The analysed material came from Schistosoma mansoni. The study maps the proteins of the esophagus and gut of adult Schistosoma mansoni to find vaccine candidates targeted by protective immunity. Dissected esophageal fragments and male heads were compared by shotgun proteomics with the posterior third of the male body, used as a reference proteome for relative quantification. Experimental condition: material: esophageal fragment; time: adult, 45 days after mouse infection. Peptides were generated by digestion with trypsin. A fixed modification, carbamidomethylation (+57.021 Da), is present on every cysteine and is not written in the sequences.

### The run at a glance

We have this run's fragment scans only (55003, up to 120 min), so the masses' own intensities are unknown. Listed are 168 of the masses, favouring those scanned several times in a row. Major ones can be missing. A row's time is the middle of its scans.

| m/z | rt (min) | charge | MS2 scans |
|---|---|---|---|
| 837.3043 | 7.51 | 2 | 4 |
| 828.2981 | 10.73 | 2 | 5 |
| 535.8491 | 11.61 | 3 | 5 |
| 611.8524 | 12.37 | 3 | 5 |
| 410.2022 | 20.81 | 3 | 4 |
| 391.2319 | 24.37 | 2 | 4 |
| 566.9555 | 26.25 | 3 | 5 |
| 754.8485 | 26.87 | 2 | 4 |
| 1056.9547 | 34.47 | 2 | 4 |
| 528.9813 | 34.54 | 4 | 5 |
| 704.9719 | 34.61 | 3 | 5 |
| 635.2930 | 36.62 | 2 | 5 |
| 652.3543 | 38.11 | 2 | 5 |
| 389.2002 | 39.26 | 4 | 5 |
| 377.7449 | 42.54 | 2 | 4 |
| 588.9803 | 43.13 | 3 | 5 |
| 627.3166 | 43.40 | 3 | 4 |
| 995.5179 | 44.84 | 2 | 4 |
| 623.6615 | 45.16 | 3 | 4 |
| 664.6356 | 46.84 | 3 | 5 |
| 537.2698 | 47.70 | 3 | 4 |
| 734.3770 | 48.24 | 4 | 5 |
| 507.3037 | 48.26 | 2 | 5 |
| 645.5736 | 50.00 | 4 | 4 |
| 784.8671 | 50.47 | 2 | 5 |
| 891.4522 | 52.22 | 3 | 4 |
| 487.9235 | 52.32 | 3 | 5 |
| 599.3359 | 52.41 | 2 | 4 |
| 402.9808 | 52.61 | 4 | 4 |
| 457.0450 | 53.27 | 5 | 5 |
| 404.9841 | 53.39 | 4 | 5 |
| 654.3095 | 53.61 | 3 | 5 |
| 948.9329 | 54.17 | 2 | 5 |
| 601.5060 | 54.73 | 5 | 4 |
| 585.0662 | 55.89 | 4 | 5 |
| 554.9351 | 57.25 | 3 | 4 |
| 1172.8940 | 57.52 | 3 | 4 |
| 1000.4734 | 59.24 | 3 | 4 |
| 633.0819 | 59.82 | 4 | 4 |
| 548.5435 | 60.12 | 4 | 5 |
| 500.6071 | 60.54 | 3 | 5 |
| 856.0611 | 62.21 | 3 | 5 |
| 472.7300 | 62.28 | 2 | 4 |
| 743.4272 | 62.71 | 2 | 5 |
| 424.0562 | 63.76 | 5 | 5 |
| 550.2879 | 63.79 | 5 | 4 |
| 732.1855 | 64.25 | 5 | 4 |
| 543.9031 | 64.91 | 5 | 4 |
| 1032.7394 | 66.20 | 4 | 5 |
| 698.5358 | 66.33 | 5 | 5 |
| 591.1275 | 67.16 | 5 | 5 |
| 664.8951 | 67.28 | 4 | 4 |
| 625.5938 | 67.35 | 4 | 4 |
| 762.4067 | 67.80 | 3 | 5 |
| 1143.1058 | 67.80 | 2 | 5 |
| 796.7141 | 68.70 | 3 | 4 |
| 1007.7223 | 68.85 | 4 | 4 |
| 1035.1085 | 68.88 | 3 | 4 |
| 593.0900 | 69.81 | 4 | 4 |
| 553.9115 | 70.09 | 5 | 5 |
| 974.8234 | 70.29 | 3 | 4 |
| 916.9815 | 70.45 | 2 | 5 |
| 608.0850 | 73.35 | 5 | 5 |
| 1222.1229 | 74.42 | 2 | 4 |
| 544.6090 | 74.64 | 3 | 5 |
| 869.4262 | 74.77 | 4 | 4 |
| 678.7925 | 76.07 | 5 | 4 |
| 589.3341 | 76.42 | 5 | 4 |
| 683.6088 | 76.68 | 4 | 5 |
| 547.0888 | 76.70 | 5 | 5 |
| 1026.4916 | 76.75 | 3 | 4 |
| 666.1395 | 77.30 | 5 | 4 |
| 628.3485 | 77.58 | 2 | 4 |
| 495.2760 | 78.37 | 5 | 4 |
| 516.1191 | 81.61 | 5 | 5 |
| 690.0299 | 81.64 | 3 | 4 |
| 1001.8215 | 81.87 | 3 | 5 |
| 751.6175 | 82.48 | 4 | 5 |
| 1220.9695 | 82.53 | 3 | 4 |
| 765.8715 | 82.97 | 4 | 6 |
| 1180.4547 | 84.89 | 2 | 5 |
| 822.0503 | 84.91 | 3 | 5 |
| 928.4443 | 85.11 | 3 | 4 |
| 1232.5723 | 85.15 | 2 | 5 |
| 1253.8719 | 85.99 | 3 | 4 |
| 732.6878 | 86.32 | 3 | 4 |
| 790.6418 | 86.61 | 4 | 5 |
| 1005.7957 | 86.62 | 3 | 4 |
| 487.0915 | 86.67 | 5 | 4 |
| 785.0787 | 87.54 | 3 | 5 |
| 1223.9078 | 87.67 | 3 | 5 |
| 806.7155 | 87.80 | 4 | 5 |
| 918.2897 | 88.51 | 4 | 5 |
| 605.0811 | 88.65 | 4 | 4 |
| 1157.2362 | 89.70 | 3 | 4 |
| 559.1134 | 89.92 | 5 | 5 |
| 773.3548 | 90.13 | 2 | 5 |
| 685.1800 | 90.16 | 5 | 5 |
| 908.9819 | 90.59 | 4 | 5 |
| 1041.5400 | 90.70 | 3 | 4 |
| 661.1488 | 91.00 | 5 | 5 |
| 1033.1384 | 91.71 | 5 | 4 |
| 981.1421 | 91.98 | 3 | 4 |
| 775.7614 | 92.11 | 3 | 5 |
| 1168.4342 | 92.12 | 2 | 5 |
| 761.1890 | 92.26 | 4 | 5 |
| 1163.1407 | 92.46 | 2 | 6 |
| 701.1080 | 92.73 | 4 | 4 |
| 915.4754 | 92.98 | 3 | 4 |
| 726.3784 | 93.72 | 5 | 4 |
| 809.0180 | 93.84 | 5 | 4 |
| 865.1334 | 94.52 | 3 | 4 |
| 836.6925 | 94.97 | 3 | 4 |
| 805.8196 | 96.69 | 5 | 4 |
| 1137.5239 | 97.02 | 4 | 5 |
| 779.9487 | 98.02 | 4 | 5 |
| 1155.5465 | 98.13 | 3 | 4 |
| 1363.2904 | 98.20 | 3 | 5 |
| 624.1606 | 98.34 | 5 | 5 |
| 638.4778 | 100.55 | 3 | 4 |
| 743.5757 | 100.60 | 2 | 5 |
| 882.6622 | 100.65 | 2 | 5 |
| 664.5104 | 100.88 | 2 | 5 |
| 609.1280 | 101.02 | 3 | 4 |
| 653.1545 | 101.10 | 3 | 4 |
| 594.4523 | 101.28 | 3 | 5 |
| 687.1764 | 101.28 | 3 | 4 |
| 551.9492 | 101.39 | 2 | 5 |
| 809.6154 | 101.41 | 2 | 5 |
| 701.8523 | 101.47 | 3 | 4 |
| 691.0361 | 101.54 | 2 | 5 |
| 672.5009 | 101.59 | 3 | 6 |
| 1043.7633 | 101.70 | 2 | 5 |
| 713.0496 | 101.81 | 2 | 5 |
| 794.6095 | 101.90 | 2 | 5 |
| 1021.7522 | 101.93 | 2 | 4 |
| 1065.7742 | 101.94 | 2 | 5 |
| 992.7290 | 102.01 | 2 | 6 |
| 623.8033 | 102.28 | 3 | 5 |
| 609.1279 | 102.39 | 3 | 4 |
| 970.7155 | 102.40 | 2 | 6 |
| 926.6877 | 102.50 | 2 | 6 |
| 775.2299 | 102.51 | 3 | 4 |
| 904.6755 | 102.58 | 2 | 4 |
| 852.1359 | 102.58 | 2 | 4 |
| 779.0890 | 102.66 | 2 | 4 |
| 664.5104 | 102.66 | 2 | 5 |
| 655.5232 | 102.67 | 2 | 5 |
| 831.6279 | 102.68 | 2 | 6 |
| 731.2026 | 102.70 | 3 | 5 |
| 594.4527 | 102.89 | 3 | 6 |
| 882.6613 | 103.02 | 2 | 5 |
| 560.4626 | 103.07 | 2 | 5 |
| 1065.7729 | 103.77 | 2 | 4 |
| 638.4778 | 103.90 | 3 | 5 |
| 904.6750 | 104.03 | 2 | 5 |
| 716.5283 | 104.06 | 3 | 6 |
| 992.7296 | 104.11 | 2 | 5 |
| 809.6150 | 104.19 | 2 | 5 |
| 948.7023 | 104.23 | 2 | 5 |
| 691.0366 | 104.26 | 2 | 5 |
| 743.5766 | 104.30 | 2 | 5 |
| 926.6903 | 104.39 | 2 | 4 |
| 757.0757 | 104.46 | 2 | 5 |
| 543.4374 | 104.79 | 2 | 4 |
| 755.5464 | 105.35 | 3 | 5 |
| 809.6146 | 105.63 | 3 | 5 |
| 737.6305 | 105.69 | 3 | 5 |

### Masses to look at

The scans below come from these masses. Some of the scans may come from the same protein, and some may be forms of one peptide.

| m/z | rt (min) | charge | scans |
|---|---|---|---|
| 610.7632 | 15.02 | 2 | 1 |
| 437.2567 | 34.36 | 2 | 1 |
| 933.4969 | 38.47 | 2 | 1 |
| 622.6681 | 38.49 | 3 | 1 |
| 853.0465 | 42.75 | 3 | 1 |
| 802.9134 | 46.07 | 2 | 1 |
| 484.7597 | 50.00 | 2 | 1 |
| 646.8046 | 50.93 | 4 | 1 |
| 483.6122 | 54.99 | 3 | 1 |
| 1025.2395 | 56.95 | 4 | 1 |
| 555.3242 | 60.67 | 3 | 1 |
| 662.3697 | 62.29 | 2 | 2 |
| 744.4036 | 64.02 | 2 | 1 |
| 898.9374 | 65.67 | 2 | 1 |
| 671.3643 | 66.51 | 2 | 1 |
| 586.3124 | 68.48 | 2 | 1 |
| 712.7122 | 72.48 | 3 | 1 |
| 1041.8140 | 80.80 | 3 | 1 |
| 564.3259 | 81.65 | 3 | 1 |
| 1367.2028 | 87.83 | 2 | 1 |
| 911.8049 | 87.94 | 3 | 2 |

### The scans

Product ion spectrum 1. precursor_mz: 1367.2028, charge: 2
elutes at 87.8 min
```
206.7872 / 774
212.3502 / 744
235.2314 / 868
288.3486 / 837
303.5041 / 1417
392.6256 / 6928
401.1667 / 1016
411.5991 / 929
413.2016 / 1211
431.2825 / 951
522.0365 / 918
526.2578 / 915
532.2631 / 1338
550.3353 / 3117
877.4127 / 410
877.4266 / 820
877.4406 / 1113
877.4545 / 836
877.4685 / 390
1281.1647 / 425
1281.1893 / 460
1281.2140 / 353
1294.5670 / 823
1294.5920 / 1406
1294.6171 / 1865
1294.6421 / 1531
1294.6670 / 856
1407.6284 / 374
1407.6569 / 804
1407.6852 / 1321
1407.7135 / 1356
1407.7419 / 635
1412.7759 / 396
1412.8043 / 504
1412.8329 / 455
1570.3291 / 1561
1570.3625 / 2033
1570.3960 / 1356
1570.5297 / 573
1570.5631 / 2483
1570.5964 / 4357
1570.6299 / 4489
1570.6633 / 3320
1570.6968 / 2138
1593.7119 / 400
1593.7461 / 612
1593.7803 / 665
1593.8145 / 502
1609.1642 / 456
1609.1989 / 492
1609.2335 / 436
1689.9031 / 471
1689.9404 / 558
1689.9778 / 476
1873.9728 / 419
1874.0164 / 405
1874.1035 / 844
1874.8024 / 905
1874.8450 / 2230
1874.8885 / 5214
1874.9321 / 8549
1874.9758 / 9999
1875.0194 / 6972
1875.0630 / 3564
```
Fragment annotation:
  550.3353 y(4)+
  877.4406 y(7)+
  1294.6171 y(11)+
  1407.7135 y(12)+
  1593.7803 y(13)+
  1874.9758 y(16)+
  532.2631 b(5)+
  401.1667 b(4)-H2O+
Potential peptides:
1. TTSELVDIPLAWITTTNPDDYVIR (0.90)
From: Aminopeptidase (A0A3Q0KJ48)

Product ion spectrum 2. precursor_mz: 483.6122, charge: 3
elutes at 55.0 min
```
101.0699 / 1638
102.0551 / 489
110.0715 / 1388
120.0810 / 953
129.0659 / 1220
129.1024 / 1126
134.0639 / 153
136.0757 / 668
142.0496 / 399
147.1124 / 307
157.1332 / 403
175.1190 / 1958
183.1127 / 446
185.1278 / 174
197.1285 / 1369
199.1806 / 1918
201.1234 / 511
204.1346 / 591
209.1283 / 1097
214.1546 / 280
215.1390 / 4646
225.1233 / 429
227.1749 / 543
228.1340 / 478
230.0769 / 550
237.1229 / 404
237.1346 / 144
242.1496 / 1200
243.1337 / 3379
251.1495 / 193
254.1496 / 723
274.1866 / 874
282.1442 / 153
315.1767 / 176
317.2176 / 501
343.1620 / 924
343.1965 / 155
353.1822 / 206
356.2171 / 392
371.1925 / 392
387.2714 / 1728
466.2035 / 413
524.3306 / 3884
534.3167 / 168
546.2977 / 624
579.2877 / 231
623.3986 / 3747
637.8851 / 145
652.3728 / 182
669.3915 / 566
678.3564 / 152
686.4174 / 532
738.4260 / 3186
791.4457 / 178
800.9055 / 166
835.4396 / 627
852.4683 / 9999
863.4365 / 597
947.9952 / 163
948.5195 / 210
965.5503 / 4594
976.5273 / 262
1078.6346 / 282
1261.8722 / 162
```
Fragment annotation:
  175.1190 y(1)+
  274.1866 y(2)+
  387.2714 y(3)+
  524.3306 y(4)+
  623.3986 y(5)+
  738.4260 y(6)+
  852.4683 y(7)+
  965.5503 y(8)+
  1078.6346 y(9)+
  129.0659 b(2)+
  242.1496 b(3)+
  371.1925 b(4)+
  835.4396 y(7)-NH3+
  948.5195 y(8)-NH3+
  652.3728 y(11)-NH3++
  353.1822 b(4)-H2O+
  101.0699 a(2)+
  214.1546 a(3)+
  343.1965 a(4)+
  157.1332 internal-AI-CO
  185.1278 internal-AI
  199.1806 internal-II-CO
  215.1390 internal-IE-CO
  225.1233 internal-IE-H2O
  227.1749 internal-II
  228.1340 internal-IN
  230.0769 internal-ND
  237.1346 internal-VH
  243.1337 internal-IE
  251.1495 internal-HL
  343.1620 internal-IND
  356.2171 internal-IEI
  466.2035 internal-NDVH
  102.0551 immonium E
  110.0715 immonium H
Potential peptides:
1. GAIEIINDVHLVR (0.99)
From: 60S acidic ribosomal protein P0 (C4PZS5)

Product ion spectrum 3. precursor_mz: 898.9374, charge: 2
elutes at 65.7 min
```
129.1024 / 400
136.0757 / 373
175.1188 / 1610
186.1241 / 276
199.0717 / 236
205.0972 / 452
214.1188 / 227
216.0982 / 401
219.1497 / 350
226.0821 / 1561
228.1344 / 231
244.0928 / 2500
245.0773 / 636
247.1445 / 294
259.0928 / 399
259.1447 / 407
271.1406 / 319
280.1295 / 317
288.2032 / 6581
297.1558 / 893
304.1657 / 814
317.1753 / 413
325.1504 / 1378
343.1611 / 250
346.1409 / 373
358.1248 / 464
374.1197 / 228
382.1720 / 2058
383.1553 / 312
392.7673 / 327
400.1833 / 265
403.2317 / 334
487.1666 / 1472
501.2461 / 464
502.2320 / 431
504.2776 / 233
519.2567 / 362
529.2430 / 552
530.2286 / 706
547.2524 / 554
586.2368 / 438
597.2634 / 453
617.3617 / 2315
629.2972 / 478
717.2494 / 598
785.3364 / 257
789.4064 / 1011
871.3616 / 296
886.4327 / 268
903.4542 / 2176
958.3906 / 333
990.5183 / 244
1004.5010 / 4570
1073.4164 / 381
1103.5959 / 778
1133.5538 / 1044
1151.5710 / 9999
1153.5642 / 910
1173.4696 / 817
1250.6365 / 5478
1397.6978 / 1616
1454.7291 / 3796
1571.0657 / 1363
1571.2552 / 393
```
Fragment annotation:
  175.1188 y(1)+
  288.2032 y(2)+
  403.2317 y(3)+
  504.2776 y(4)+
  617.3617 y(5)+
  789.4064 y(7)+
  903.4542 y(8)+
  1004.5010 y(9)+
  1151.5710 y(10)+
  1250.6365 y(11)+
  1397.6978 y(12)+
  1454.7291 y(13)+
  244.0928 b(2)+
  343.1611 b(3)+
  400.1833 b(4)+
  547.2524 b(5)+
  886.4327 y(8)-NH3+
  1133.5538 y(10)-H2O+
  226.0821 b(2)-H2O+
  325.1504 b(3)-H2O+
  382.1720 b(4)-H2O+
  383.1553 b(4)-NH3+
  529.2430 b(5)-H2O+
  530.2286 b(5)-NH3+
  629.2972 b(6)-NH3+
  216.0982 a(2)+
  519.2567 a(5)+
  186.1241 internal-NV-CO
  205.0972 internal-GF
  214.1188 internal-NV
  219.1497 internal-FV-CO
  247.1445 internal-FV
  271.1406 internal-NVG
  304.1657 internal-VGF
Potential peptides:
1. ENVGFVFTNGDLTDIR (0.90)
From: 60S acidic ribosomal protein P0 (C4PZS5)

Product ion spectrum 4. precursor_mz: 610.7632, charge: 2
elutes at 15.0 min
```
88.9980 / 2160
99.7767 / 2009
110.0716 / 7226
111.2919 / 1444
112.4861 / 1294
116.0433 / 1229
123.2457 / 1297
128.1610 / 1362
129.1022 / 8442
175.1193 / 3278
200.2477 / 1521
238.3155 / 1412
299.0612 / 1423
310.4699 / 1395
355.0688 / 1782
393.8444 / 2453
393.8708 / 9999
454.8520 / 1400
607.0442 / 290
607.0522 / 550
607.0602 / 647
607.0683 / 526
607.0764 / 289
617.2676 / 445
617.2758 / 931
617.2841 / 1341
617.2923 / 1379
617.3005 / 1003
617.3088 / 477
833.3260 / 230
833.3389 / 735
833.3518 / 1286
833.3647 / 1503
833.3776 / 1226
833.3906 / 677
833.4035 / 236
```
Fragment annotation:
  175.1193 y(1)+
  617.2923 y(5)+
  833.3647 y(7)+
  110.0716 immonium H
Potential peptides:
1. YSHTDSPEER (0.90)
From: Aminopeptidase (A0A3Q0KJ48)

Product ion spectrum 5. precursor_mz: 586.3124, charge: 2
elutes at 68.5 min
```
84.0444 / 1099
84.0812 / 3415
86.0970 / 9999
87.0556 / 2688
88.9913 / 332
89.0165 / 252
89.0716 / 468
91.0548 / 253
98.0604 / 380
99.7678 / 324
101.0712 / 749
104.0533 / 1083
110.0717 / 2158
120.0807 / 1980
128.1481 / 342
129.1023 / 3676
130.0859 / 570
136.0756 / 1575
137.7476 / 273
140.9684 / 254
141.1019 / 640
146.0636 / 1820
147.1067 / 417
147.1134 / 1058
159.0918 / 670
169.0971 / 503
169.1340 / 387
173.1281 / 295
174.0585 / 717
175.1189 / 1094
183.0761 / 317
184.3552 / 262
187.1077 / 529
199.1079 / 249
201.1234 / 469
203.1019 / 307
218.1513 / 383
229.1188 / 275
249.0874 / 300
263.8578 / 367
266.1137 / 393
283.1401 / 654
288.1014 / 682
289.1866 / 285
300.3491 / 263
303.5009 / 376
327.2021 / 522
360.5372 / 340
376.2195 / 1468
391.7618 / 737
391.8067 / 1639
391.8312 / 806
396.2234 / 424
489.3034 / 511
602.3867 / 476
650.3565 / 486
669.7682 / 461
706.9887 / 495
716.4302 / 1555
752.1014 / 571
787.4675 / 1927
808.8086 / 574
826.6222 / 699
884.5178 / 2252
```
Fragment annotation:
  147.1134 y(1)+
  218.1513 y(2)+
  289.1866 y(3)+
  376.2195 y(4)+
  489.3034 y(5)+
  602.3867 y(6)+
  716.4302 y(7)+
  787.4675 y(8)+
  884.5178 y(9)+
  174.0585 b(1)+
  288.1014 b(2)+
  129.1023 y(1)-H2O+
  130.0859 y(1)-NH3+
  201.1234 y(2)-NH3+
  146.0636 a(1)+
  141.1019 internal-PA-CO
  169.0971 internal-PA
  283.1401 internal-NPA
  396.2234 internal-PANL
  84.0812 immonium K-NH3
  86.0970 immonium L/I
  87.0556 immonium N
  104.0533 immonium M
Potential peptides:
1. [+42.0106]-MNPANLLSAAK (0.99)
From: Synaptogyrin (G4VMD6)

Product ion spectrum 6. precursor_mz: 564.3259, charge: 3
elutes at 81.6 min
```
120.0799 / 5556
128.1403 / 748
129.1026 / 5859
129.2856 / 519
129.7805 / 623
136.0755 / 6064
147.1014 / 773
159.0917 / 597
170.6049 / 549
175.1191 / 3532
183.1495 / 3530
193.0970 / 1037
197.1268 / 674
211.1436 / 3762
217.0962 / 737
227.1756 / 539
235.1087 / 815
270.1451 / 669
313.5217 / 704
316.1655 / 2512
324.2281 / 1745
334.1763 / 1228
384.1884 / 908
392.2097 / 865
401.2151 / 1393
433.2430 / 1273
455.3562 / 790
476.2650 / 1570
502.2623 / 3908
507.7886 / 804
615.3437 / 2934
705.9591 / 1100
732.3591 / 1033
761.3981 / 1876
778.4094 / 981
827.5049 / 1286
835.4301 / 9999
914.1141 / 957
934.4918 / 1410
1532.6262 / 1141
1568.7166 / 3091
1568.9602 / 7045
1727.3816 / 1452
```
Fragment annotation: no assignments
Potential peptides: no reliable match

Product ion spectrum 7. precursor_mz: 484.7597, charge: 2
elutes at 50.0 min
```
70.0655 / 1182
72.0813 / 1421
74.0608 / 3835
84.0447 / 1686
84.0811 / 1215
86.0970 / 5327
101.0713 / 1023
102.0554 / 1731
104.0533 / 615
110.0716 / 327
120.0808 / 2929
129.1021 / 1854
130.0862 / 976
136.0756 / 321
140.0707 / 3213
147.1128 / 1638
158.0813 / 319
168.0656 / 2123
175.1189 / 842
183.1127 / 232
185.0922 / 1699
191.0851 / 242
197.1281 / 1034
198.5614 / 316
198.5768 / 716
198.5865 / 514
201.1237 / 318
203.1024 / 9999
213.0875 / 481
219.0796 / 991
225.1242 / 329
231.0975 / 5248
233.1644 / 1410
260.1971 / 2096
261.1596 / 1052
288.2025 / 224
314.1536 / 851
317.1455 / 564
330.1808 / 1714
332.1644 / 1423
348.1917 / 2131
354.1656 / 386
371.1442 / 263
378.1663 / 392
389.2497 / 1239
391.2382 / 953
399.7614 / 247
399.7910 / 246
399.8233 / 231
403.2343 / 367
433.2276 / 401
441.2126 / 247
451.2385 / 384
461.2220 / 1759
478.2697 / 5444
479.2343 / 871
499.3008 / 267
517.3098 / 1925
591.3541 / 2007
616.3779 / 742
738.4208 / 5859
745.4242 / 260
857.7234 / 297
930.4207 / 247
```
Fragment annotation:
  147.1128 y(1)+
  260.1971 y(2)+
  391.2382 y(3)+
  478.2697 y(4)+
  591.3541 y(5)+
  738.4208 y(6)+
  231.0975 b(2)+
  378.1663 b(3)+
  129.1021 y(1)-H2O+
  130.0862 y(1)-NH3+
  213.0875 b(2)-H2O+
  74.0608 a(1)+
  203.1024 a(2)+
  183.1127 internal-IS-H2O
  191.0851 internal-SM-CO
  201.1237 internal-IS
  219.0796 internal-SM
  233.1644 internal-FI-CO
  261.1596 internal-FI
  314.1536 internal-ISM-H2O
  330.1808 internal-FIS-H2O
  332.1644 internal-ISM
  348.1917 internal-FIS
  479.2343 internal-FISM
  84.0447 immonium E-H2O
  84.0811 immonium K-NH3
  86.0970 immonium L/I
  102.0554 immonium E
  104.0533 immonium M
  120.0808 immonium F
Potential peptides:
1. TEFISMIK (0.99)
From: Transporter (A0A3Q0KM03)

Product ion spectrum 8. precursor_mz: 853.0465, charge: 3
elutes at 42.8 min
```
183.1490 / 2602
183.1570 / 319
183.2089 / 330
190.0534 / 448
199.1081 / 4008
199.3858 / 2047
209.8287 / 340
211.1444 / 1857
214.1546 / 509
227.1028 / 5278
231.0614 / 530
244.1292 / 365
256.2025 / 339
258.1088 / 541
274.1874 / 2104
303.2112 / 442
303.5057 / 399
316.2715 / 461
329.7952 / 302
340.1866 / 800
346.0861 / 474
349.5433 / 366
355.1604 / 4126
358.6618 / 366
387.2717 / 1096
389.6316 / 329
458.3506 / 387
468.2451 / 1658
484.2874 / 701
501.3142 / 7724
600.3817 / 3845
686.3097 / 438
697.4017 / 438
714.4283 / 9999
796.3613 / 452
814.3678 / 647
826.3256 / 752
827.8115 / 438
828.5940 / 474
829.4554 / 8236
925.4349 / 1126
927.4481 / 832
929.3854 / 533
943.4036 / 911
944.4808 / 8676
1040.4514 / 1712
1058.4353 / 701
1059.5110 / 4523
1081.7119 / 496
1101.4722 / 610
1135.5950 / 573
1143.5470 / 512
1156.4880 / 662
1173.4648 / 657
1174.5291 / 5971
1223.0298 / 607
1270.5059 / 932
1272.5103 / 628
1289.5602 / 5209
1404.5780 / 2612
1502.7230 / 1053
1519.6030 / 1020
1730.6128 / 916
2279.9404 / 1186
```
Fragment annotation:
  274.1874 y(2)+
  387.2717 y(3)+
  501.3142 y(4)+
  600.3817 y(5)+
  714.4283 y(6)+
  829.4554 y(7)+
  944.4808 y(8)+
  1059.5110 y(9)+
  1174.5291 y(10)+
  1289.5602 y(11)+
  1404.5780 y(12)+
  1519.6030 y(13)+
  211.1444 b(2)+
  340.1866 b(3)+
  468.2451 b(4)+
  484.2874 y(4)-NH3+
  697.4017 y(6)-NH3+
  927.4481 y(8)-NH3+
  183.1490 a(2)+
  199.1081 internal-PE-CO
  227.1028 internal-PE
  231.0614 internal-DD
  258.1088 internal-EQ
  346.0861 internal-DDD
  355.1604 internal-PEQ
Potential peptides:
1. LPEQIERGDDDDDDDDNVNIVR (0.99)
From: Transporter (A0A3Q0KM03)

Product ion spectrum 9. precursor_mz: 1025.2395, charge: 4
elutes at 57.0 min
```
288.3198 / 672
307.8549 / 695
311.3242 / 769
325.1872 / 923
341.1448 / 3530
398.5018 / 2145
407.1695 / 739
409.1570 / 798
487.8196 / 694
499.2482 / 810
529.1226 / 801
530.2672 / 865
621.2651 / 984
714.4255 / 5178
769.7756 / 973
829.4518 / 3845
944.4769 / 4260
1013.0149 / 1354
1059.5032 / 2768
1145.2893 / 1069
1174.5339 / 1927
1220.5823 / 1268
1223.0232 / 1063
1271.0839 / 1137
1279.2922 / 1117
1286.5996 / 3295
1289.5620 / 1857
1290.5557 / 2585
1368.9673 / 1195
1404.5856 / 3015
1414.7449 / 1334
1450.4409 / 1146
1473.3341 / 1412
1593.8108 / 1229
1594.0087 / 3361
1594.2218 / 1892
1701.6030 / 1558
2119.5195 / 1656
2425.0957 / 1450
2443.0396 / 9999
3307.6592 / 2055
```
Against scan 8, this peptide measures about 1540.81 Da heavier. Recurring here: scan 8's y(6)+, y(7)+, y(8)+, y(9)+, y(10)+, y(11)+ and y(12)+.
Fragment annotation:
  714.4255 y(6)+
  829.4518 y(7)+
  944.4769 y(8)+
  1059.5032 y(9)+
  1174.5339 y(10)+
  1289.5620 y(11)+
  1404.5856 y(12)+
  341.1448 internal-PEN
  1290.5557 y(11)+ isotope
Potential peptides:
1. QIPENSTQTLTSIKLPEQIERGDDDDDDDDNVNIVR (0.60)
2. something else (0.40)
From: Transporter (A0A3Q0KM03), if the peptide is right

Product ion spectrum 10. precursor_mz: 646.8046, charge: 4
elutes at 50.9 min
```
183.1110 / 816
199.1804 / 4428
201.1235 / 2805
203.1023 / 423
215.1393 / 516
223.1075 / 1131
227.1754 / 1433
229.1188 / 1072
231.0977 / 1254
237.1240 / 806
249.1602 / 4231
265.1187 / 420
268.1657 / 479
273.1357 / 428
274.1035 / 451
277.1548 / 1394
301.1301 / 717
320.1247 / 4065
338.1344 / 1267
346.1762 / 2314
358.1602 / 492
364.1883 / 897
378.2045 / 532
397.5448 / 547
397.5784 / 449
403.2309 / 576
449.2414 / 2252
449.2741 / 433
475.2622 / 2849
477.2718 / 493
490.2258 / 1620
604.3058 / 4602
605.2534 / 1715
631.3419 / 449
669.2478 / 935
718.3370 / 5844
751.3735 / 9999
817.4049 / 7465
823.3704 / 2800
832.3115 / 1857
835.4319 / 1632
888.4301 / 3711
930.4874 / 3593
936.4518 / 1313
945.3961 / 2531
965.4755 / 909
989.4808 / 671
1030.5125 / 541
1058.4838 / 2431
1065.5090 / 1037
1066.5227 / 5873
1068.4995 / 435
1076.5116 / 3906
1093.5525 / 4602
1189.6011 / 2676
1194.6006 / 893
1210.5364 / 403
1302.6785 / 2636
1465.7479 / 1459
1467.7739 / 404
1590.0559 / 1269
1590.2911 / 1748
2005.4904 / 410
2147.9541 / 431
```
Fragment annotation:
  475.2622 y(5)+
  604.3058 y(6)+
  751.3735 y(7)+
  888.4301 y(8)+
  989.4808 y(9)+
  1076.5116 y(10)+
  1189.6011 y(11)+
  1302.6785 y(12)+
  1465.7479 y(13)+
  338.1344 b(3)+
  320.1247 b(3)-H2O+
  274.1035 internal-SGE
  346.1762 internal-SYI-H2O
  364.1883 internal-SYI
  477.2718 internal-YLLS
Potential peptides:
1. SSYISGEEEHYLLSTHFEATGAR (0.90)
From: Aminopeptidase (A0A3Q0KJ48)

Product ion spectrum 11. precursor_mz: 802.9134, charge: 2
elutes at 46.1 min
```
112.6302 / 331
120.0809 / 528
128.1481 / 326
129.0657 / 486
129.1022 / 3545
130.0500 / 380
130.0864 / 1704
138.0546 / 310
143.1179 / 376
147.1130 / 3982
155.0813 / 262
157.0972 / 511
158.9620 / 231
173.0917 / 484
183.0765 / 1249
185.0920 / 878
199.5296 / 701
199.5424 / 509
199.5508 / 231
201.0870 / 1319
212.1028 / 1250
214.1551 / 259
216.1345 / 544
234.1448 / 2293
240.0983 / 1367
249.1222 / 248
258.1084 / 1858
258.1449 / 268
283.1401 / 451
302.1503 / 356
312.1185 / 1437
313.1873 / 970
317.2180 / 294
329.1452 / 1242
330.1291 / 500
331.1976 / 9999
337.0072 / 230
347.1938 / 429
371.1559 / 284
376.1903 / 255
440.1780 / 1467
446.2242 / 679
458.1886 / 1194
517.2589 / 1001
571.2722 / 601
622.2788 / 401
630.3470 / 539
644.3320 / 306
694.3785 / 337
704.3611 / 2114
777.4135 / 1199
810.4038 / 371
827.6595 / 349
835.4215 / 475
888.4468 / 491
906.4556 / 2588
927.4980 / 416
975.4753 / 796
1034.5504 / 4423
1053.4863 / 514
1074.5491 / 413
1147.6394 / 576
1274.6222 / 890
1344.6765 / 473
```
Fragment annotation:
  147.1130 y(1)+
  234.1448 y(2)+
  331.1976 y(3)+
  446.2242 y(4)+
  517.2589 y(5)+
  630.3470 y(6)+
  777.4135 y(7)+
  906.4556 y(8)+
  1034.5504 y(9)+
  1147.6394 y(10)+
  201.0870 b(2)+
  330.1291 b(3)+
  458.1886 b(4)+
  571.2722 b(5)+
  975.4753 b(8)+
  1274.6222 b(11)+
  129.1022 y(1)-H2O+
  130.0864 y(1)-NH3+
  216.1345 y(2)-H2O+
  313.1873 y(3)-H2O+
  888.4468 y(8)-H2O+
  183.0765 b(2)-H2O+
  312.1185 b(3)-H2O+
  440.1780 b(4)-H2O+
  810.4038 b(7)-H2O+
  173.0917 a(2)+
  157.0972 internal-PS-CO
  185.0920 internal-PS
  240.0983 internal-EQ-H2O
  258.1084 internal-EQ
  258.1449 internal-KE
  329.1452 internal-AEQ
  371.1559 internal-ADPS
  120.0809 immonium F
Potential peptides:
1. EAEQIKEFLADPSK (0.99)
From: 60S acidic ribosomal protein P0 (C4PZS5)

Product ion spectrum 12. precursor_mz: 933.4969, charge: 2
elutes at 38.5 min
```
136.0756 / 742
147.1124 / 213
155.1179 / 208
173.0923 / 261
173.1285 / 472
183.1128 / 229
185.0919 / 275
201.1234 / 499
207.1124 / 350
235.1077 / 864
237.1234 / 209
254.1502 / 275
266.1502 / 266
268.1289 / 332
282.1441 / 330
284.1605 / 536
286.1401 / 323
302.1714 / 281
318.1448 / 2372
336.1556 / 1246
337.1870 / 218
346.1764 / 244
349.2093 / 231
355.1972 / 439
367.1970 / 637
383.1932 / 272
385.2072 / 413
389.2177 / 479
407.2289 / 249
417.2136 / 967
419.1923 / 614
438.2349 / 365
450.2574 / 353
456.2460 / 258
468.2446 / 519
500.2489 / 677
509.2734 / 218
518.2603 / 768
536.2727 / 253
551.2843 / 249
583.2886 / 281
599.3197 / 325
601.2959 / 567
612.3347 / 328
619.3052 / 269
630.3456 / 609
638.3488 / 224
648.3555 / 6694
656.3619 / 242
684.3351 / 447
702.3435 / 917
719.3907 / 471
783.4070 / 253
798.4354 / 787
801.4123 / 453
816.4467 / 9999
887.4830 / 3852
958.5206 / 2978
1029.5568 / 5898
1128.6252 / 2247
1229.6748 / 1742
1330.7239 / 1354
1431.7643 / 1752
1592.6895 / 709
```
Fragment annotation:
  147.1124 y(1)+
  349.2093 y(3)+
  450.2574 y(4)+
  648.3555 y(6)+
  719.3907 y(7)+
  816.4467 y(8)+
  887.4830 y(9)+
  958.5206 y(10)+
  1029.5568 y(11)+
  1128.6252 y(12)+
  1229.6748 y(13)+
  1330.7239 y(14)+
  1431.7643 y(15)+
  235.1077 b(2)+
  336.1556 b(3)+
  536.2727 b(5)+
  630.3456 y(6)-H2O+
  798.4354 y(8)-H2O+
  318.1448 b(3)-H2O+
  417.2136 b(4)-H2O+
  518.2603 b(5)-H2O+
  619.3052 b(6)-H2O+
  207.1124 a(2)+
  173.0923 internal-AT
  173.1285 internal-TV-CO
  183.1128 internal-TV-H2O
  201.1234 internal-TV
  266.1502 internal-PAP
  284.1605 internal-TVT-H2O
  302.1714 internal-TVT
  337.1870 internal-APAP
  367.1970 internal-PAPT
  468.2446 internal-PAPTT
  136.0756 immonium Y
Potential peptides:
1. YATVTTTVAAAPAPTTTTK (0.99)
From: 60S acidic ribosomal protein P0 (C4PZS5)

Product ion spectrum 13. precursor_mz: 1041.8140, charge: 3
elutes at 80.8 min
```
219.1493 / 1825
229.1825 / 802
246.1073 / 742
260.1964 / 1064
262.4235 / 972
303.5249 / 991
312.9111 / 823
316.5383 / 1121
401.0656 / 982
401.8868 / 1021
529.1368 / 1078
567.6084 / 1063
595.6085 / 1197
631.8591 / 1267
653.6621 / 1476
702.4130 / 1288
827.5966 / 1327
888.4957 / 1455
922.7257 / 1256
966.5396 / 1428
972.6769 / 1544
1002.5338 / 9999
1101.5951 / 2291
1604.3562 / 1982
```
Fragment annotation:
  260.1964 y(2)+
  702.4130 y(6)+
  888.4957 y(7)+
  1002.5338 y(8)+
  1101.5951 y(9)+
  219.1493 a(2)+
Potential peptides:
1. VFGDNMDFTNDTSM[+15.9949]LNGFVNWNQTVIK (0.35)
2. VFGDNM[+15.9949]DFTNDTSMLNGFVNWNQTVIK (0.25)
3. something else (0.40)
Positional isomers that this scan does not fully resolve.
From: Sulfotransfer_1 domain-containing protein (A0A5K4FC95), if the peptide is right

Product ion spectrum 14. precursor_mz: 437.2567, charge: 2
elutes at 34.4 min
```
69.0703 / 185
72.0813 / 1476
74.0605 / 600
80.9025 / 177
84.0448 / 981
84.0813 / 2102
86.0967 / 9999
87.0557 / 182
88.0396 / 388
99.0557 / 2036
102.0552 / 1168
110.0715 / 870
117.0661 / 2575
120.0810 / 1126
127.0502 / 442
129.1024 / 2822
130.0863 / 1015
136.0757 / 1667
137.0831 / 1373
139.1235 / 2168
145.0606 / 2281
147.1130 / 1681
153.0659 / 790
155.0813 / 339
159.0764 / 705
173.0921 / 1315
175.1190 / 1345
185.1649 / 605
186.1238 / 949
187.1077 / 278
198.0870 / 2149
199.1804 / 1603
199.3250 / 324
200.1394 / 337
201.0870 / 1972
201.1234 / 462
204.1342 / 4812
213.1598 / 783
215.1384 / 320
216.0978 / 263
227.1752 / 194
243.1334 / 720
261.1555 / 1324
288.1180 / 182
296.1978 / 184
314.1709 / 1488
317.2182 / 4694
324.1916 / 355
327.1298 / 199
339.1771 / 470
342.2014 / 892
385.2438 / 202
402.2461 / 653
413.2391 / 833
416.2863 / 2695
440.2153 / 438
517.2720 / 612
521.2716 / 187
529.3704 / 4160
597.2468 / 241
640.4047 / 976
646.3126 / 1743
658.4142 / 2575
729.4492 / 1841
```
Fragment annotation:
  147.1130 y(1)+
  204.1342 y(2)+
  317.2182 y(3)+
  416.2863 y(4)+
  529.3704 y(5)+
  658.4142 y(6)+
  729.4492 y(7)+
  145.0606 b(2)+
  216.0978 b(3)+
  129.1024 y(1)-H2O+
  130.0863 y(1)-NH3+
  186.1238 y(2)-H2O+
  187.1077 y(2)-NH3+
  640.4047 y(6)-H2O+
  127.0502 b(2)-H2O+
  198.0870 b(3)-H2O+
  327.1298 b(4)-H2O+
  440.2153 b(5)-H2O+
  117.0661 a(2)+
  159.0764 internal-SA
  173.0921 internal-AE-CO
  185.1649 internal-LV-CO
  201.0870 internal-AE
  213.1598 internal-LV
  215.1384 internal-EL-CO
  243.1334 internal-EL
  288.1180 internal-SAE
  314.1709 internal-AEL
  324.1916 internal-ELV-H2O
  342.2014 internal-ELV
  413.2391 internal-AELV
  72.0813 immonium V
  84.0448 immonium E-H2O
  84.0813 immonium K-NH3
  86.0967 immonium L/I
  102.0552 immonium E
Potential peptides:
1. GSAELVLGK (0.99)
From: 60S acidic ribosomal protein P0 (C4PZS5)

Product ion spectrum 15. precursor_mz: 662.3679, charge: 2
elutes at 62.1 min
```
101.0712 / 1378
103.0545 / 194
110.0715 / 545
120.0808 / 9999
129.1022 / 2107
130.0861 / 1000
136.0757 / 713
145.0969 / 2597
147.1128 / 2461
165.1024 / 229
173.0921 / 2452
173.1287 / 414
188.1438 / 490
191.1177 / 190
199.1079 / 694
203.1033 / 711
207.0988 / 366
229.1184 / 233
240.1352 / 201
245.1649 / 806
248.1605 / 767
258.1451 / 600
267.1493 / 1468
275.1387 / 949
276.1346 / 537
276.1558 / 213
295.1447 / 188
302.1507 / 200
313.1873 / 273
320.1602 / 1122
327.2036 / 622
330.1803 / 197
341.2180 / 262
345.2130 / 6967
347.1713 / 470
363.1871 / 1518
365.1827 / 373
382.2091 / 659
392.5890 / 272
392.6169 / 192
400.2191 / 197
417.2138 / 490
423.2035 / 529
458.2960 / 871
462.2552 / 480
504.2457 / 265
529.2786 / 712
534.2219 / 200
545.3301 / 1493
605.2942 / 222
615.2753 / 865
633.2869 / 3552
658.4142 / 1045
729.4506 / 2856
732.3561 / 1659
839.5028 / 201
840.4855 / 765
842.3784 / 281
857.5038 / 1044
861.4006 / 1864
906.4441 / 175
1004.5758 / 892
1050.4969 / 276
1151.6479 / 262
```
Fragment annotation:
  147.1128 y(1)+
  248.1605 y(2)+
  345.2130 y(3)+
  458.2960 y(4)+
  545.3301 y(5)+
  658.4142 y(6)+
  729.4506 y(7)+
  857.5038 y(8)+
  1004.5758 y(9)+
  1151.6479 y(10)+
  173.0921 b(2)+
  320.1602 b(3)+
  129.1022 y(1)-H2O+
  130.0861 y(1)-NH3+
  327.2036 y(3)-H2O+
  839.5028 y(8)-H2O+
  840.4855 y(8)-NH3+
  302.1507 b(3)-H2O+
  145.0969 a(2)+
  199.1079 internal-PT
  267.1493 internal-FF-CO
  276.1346 internal-FQ
  295.1447 internal-FF
  313.1873 internal-QAL
  347.1713 internal-FQA
  400.2191 internal-QALS
  423.2035 internal-FFQ
  101.0712 immonium Q
  120.0808 immonium F
Potential peptides:
1. TAFFQALSIPTK (0.99)
From: 60S acidic ribosomal protein P0 (C4PZS5)

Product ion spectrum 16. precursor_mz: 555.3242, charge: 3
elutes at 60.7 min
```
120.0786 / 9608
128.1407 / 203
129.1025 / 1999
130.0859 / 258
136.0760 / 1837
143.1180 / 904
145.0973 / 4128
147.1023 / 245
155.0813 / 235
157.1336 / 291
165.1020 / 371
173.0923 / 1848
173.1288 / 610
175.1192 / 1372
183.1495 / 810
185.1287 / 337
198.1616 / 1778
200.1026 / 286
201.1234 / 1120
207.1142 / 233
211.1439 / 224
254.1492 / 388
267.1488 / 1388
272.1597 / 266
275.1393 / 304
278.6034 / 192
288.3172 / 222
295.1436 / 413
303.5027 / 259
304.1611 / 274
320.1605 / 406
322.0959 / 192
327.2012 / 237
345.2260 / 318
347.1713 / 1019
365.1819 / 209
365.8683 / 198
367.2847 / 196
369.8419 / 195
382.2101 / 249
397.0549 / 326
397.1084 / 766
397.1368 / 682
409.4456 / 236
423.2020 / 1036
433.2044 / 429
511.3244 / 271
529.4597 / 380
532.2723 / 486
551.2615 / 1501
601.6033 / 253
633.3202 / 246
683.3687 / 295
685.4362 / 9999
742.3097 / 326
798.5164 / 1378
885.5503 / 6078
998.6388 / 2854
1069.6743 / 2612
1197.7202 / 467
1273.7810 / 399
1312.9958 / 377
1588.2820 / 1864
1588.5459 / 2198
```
Against scan 15, the neutral mass is about 340.23 Da heavier. Shared peaks include scan 15's b(2)+ and b(3)+. Moved by the same mass: scan 15's y(3)+ to 685.4362 (y(6)+ here), y(4)+ to 798.5164 (y(7)+ here), y(5)+ to 885.5503 (y(8)+ here), y(6)+ to 998.6388 (y(9)+ here), y(7)+ to 1069.6743 (y(10)+ here).
Fragment annotation:
  175.1192 y(1)+
  685.4362 y(6)+
  798.5164 y(7)+
  885.5503 y(8)+
  998.6388 y(9)+
  1069.6743 y(10)+
  173.0923 b(2)+
  320.1605 b(3)+
  155.0813 b(2)-H2O+
  145.0973 a(2)+
  157.1336 internal-AL-CO
  173.1288 internal-LS-CO
  183.1495 internal-IP-CO
  185.1287 internal-AL
  200.1026 internal-QA
  201.1234 internal-LS
  211.1439 internal-IP
  254.1492 internal-ALS-H2O
  267.1488 internal-FF-CO
  272.1597 internal-ALS
  295.1436 internal-FF
  327.2012 internal-PTK
  347.1713 internal-FQA
  423.2020 internal-FFQ
  511.3244 internal-PTKIA
  120.0786 immonium F
Potential peptides:
1. TAFFQALSIPTKIAR (0.99)
From: 60S acidic ribosomal protein P0 (C4PZS5)

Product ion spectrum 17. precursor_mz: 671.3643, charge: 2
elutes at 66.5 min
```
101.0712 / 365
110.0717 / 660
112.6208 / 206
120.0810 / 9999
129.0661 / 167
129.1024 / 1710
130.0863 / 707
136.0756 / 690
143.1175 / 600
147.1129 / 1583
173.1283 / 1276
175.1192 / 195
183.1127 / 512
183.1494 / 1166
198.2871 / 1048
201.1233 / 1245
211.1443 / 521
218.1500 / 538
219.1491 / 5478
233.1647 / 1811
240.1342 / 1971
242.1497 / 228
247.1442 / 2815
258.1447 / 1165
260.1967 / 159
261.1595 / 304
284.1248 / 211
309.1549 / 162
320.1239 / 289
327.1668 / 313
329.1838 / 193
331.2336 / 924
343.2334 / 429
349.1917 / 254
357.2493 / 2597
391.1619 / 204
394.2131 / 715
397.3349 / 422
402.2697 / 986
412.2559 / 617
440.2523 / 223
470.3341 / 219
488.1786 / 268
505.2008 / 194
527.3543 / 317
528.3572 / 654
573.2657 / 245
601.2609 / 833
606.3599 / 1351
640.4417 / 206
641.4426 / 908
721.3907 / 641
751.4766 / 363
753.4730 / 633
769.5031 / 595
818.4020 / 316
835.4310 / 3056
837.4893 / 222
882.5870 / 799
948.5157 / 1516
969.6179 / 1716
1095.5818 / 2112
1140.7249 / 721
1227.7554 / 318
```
Fragment annotation:
  147.1129 y(1)+
  218.1500 y(2)+
  331.2336 y(3)+
  402.2697 y(4)+
  606.3599 y(6)+
  721.3907 y(7)+
  835.4310 y(8)+
  948.5157 y(9)+
  1095.5818 y(10)+
  247.1442 b(2)+
  394.2131 b(3)+
  129.1024 y(1)-H2O+
  130.0863 y(1)-NH3+
  201.1233 y(2)-NH3+
  818.4020 y(8)-NH3+
  219.1491 a(2)+
  233.1647 internal-FI-CO
  261.1595 internal-FI
  320.1239 internal-DGF
  391.1619 internal-DGFA
  120.0810 immonium F
Potential peptides:
1. FVFINDGFALAK (0.99)
From: Aminopeptidase (A0A3Q0KJ48)
Likely also present: LSGLSIQIGLPIK, 2+, precursor 669.92. Ions: b(3)+ 258.1447, y(2)+ 260.1967, y(3)+ 357.2493, y(4)+ 470.3341, y(5)+ 527.3543, y(6)+ 640.4417

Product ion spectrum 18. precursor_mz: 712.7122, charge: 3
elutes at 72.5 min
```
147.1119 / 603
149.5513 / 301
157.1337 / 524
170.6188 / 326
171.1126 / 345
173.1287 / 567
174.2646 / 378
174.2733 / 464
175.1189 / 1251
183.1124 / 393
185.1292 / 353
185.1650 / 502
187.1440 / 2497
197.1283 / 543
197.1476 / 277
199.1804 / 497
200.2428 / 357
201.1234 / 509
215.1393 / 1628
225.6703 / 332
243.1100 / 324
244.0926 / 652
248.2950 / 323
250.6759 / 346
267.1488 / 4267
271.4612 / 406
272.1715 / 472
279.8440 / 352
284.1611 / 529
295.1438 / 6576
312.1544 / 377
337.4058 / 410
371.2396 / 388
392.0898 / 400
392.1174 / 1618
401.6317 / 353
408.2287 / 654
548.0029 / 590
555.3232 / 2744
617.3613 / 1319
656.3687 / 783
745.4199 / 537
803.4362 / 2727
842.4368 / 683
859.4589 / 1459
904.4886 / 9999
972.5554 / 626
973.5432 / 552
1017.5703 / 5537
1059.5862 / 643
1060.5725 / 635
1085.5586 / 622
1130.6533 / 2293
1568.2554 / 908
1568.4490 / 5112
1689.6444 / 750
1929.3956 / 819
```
Fragment annotation:
  175.1189 y(1)+
  617.3613 y(5)+
  745.4199 y(6)+
  859.4589 y(7)+
  972.5554 y(8)+
  1059.5862 y(9)+
  215.1393 b(2)+
  842.4368 y(7)-NH3+
  197.1283 b(2)-H2O+
  312.1544 b(3)-H2O+
  187.1440 a(2)+
Potential peptides:
1. TLDQIYETLSINQTVLER (0.90)
From: Aminopeptidase (A0A3Q0KJ48)
Likely also present: FFIITFTPSVPR, 2+, precursor 712.90. Ions: y(2)+ 272.1715, b(2)+ 295.1438, y(3)+ 371.2396, b(3)+ 408.2287, y(5)+ 555.3232, y(6)+ 656.3687, y(7)+ 803.4362, y(8)+ 904.4886, y(9)+ 1017.5703, y(10)+ 1130.6533

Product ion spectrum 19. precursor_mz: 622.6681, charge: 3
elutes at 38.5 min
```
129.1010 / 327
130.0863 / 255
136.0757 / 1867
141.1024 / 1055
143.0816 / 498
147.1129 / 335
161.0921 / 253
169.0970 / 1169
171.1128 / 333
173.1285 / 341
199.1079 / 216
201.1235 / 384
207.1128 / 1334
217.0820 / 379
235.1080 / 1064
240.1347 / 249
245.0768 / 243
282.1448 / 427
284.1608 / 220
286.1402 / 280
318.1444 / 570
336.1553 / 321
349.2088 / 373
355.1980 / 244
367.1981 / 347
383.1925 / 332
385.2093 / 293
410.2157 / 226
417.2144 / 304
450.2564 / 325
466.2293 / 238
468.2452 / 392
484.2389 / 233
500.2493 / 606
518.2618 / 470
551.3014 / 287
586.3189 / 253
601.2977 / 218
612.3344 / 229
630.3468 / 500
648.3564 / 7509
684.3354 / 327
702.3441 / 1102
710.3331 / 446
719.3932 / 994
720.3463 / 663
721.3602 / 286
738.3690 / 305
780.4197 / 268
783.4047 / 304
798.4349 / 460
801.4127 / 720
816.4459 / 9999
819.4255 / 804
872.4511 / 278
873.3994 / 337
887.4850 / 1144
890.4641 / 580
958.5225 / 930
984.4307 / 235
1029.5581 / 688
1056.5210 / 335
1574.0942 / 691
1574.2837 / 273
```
The same neutral mass as scan 12, at another charge and at about the same time. Shared peaks include scan 12's y(3)+, y(4)+, y(6)+, y(7)+, y(8)+, y(9)+, y(10)+ and y(11)+.
Fragment annotation:
  147.1129 y(1)+
  349.2088 y(3)+
  450.2564 y(4)+
  551.3014 y(5)+
  648.3564 y(6)+
  719.3932 y(7)+
  816.4459 y(8)+
  887.4850 y(9)+
  958.5225 y(10)+
  1029.5581 y(11)+
  235.1080 b(2)+
  336.1553 b(3)+
  738.3690 b(7)+
  129.1010 y(1)-H2O+
  130.0863 y(1)-NH3+
  630.3468 y(6)-H2O+
  798.4349 y(8)-H2O+
  318.1444 b(3)-H2O+
  417.2144 b(4)-H2O+
  518.2618 b(5)-H2O+
  819.4255 b(8)-H2O+
  890.4641 b(9)-H2O+
  207.1128 a(2)+
  141.1024 internal-AP-CO
  143.0816 internal-AA
  169.0970 internal-AP
  171.1128 internal-VA
  173.1285 internal-TV-CO
  199.1079 internal-PT
  201.1235 internal-TV
  240.1347 internal-AAP
  367.1981 internal-PAPT
  468.2452 internal-PAPTT
  136.0757 immonium Y
Potential peptides:
1. YATVTTTVAAAPAPTTTTK (0.99)
From: 60S acidic ribosomal protein P0 (C4PZS5)

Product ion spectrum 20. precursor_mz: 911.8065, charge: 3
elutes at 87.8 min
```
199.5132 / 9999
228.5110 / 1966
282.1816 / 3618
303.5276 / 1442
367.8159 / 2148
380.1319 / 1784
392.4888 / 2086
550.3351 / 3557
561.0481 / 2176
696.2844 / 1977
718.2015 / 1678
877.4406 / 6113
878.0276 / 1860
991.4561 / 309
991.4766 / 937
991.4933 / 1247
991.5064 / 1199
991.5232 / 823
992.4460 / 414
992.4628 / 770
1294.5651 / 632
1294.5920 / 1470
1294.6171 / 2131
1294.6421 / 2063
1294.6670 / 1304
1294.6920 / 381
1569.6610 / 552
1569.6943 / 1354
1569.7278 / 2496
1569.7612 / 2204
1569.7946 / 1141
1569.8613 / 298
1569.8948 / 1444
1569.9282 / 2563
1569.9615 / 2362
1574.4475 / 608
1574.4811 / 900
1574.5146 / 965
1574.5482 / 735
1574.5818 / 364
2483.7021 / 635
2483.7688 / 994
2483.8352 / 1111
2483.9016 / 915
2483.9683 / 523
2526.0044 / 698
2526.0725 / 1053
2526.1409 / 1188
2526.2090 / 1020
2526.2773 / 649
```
The same neutral mass as scan 1, in a different charge state and at about the same time. The peaks in common include scan 1's y(4)+, y(7)+ and y(11)+.
Fragment annotation:
  550.3351 y(4)+
  877.4406 y(7)+
  991.4766 y(8)+
  1294.6171 y(11)+
Potential peptides:
1. TTSELVDIPLAWITTTNPDDYVIR (0.60)
2. something else (0.40)
From: Aminopeptidase (A0A3Q0KJ48), if the peptide is right

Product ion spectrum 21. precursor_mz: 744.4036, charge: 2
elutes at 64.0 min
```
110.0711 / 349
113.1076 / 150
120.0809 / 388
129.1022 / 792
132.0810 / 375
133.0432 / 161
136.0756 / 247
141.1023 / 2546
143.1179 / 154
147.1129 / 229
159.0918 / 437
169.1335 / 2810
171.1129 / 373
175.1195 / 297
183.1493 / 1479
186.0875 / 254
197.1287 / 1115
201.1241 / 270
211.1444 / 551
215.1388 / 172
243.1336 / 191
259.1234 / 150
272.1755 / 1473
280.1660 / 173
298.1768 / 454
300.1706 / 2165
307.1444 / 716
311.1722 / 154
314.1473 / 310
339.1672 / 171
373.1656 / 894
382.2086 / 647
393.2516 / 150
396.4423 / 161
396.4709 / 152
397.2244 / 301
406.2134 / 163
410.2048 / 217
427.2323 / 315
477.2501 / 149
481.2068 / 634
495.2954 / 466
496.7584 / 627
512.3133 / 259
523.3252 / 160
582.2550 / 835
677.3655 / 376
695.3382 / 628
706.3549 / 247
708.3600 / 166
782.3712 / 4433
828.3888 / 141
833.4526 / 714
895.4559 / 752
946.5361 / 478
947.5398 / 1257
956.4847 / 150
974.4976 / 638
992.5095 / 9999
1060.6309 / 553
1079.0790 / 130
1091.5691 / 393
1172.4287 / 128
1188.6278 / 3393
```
Fragment annotation:
  147.1129 y(1)+
  481.2068 y(4)+
  582.2550 y(5)+
  695.3382 y(6)+
  782.3712 y(7)+
  895.4559 y(8)+
  992.5095 y(9)+
  496.7584 y(9)++
  1091.5691 y(10)+
  1188.6278 y(11)+
  300.1706 b(2)+
  397.2244 b(3)+
  129.1022 y(1)-H2O+
  339.1672 y(6)-H2O++
  974.4976 y(9)-H2O+
  272.1755 a(2)+
  169.1335 internal-PV-CO
  183.1493 internal-PI-CO
  197.1287 internal-PV
  201.1241 internal-IS
  211.1444 internal-PI
  215.1388 internal-LT
  280.1660 internal-PIS-H2O
  298.1768 internal-PIS
  133.0432 immonium C(cam)
  159.0918 immonium W
Potential peptides:
1. LWPVPISLTCSSK (0.99)
From: Aminopeptidase (A0A3Q0KJ48)
Likely also present: LGANAILGVSLAVCK, 2+, precursor 743.43. Ions: b(2)+ 171.1129, y(2)+ 307.1444, y(3)+ 406.2134, b(5)+ 427.2323, y(4)+ 477.2501, y(6)+ 677.3655, y(8)+ 833.4526, y(9)+ 946.5361

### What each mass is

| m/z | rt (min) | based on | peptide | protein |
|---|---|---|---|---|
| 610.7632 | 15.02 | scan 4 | YSHTDSPEER | Aminopeptidase (A0A3Q0KJ48) |
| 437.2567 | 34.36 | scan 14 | GSAELVLGK | 60S acidic ribosomal protein P0 (C4PZS5) |
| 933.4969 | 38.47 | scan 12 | YATVTTTVAAAPAPTTTTK | 60S acidic ribosomal protein P0 (C4PZS5) |
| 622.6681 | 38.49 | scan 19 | YATVTTTVAAAPAPTTTTK | 60S acidic ribosomal protein P0 (C4PZS5) |
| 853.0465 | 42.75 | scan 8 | LPEQIERGDDDDDDDDNVNIVR | Transporter (A0A3Q0KM03) |
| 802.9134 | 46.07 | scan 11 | EAEQIKEFLADPSK | 60S acidic ribosomal protein P0 (C4PZS5) |
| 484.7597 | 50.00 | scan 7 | TEFISMIK | Transporter (A0A3Q0KM03) |
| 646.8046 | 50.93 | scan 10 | SSYISGEEEHYLLSTHFEATGAR | Aminopeptidase (A0A3Q0KJ48) |
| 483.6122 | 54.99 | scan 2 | GAIEIINDVHLVR | 60S acidic ribosomal protein P0 (C4PZS5) |
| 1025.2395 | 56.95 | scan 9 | QIPENSTQTLTSIKLPEQIERGDDDDDDDDNVNIVR (uncertain) | Transporter (A0A3Q0KM03), if the peptide is right |
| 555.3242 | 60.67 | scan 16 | TAFFQALSIPTKIAR | 60S acidic ribosomal protein P0 (C4PZS5) |
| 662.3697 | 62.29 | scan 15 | TAFFQALSIPTK | 60S acidic ribosomal protein P0 (C4PZS5) |
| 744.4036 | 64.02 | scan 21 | LWPVPISLTCSSK | Aminopeptidase (A0A3Q0KJ48) |
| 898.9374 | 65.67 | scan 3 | ENVGFVFTNGDLTDIR | 60S acidic ribosomal protein P0 (C4PZS5) |
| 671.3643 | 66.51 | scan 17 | FVFINDGFALAK | Aminopeptidase (A0A3Q0KJ48) |
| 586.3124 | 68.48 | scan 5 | [+42.0106]-MNPANLLSAAK | Synaptogyrin (G4VMD6) |
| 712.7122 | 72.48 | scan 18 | TLDQIYETLSINQTVLER | Aminopeptidase (A0A3Q0KJ48) |
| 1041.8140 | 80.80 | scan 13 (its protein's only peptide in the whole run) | VFGDNMDFTNDTSM[+15.9949]LNGFVNWNQTVIK (only a guess) | Sulfotransfer_1 domain-containing protein (A0A5K4FC95), if the peptide is right (rests on one peptide) |
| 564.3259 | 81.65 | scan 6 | not assigned | - |
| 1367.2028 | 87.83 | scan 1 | TTSELVDIPLAWITTTNPDDYVIR | Aminopeptidase (A0A3Q0KJ48) |
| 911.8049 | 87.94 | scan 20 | TTSELVDIPLAWITTTNPDDYVIR (uncertain) | Aminopeptidase (A0A3Q0KJ48), if the peptide is right |

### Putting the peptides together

- Scans 1, 4, 10, 17, 18 and 21: 6 peptides of Aminopeptidase (A0A3Q0KJ48). These scans cover residues 111-133, 488-500, 514-537, 573-584, 729-738 and 858-875 of its 892 residues. Scan 20 may belong here too.
- Scans 2, 3, 11, 12, 14, 15, 16 and 19: 7 peptides of 60S acidic ribosomal protein P0 (C4PZS5). These scans cover residues 49-57, 84-99, 135-162 and 261-293 of its 318 residues.
- Scans 7 and 8: 2 peptides of Transporter (A0A3Q0KM03). These scans cover residues 602-609 and 740-761 of its 817 residues. Scan 9 may belong here too.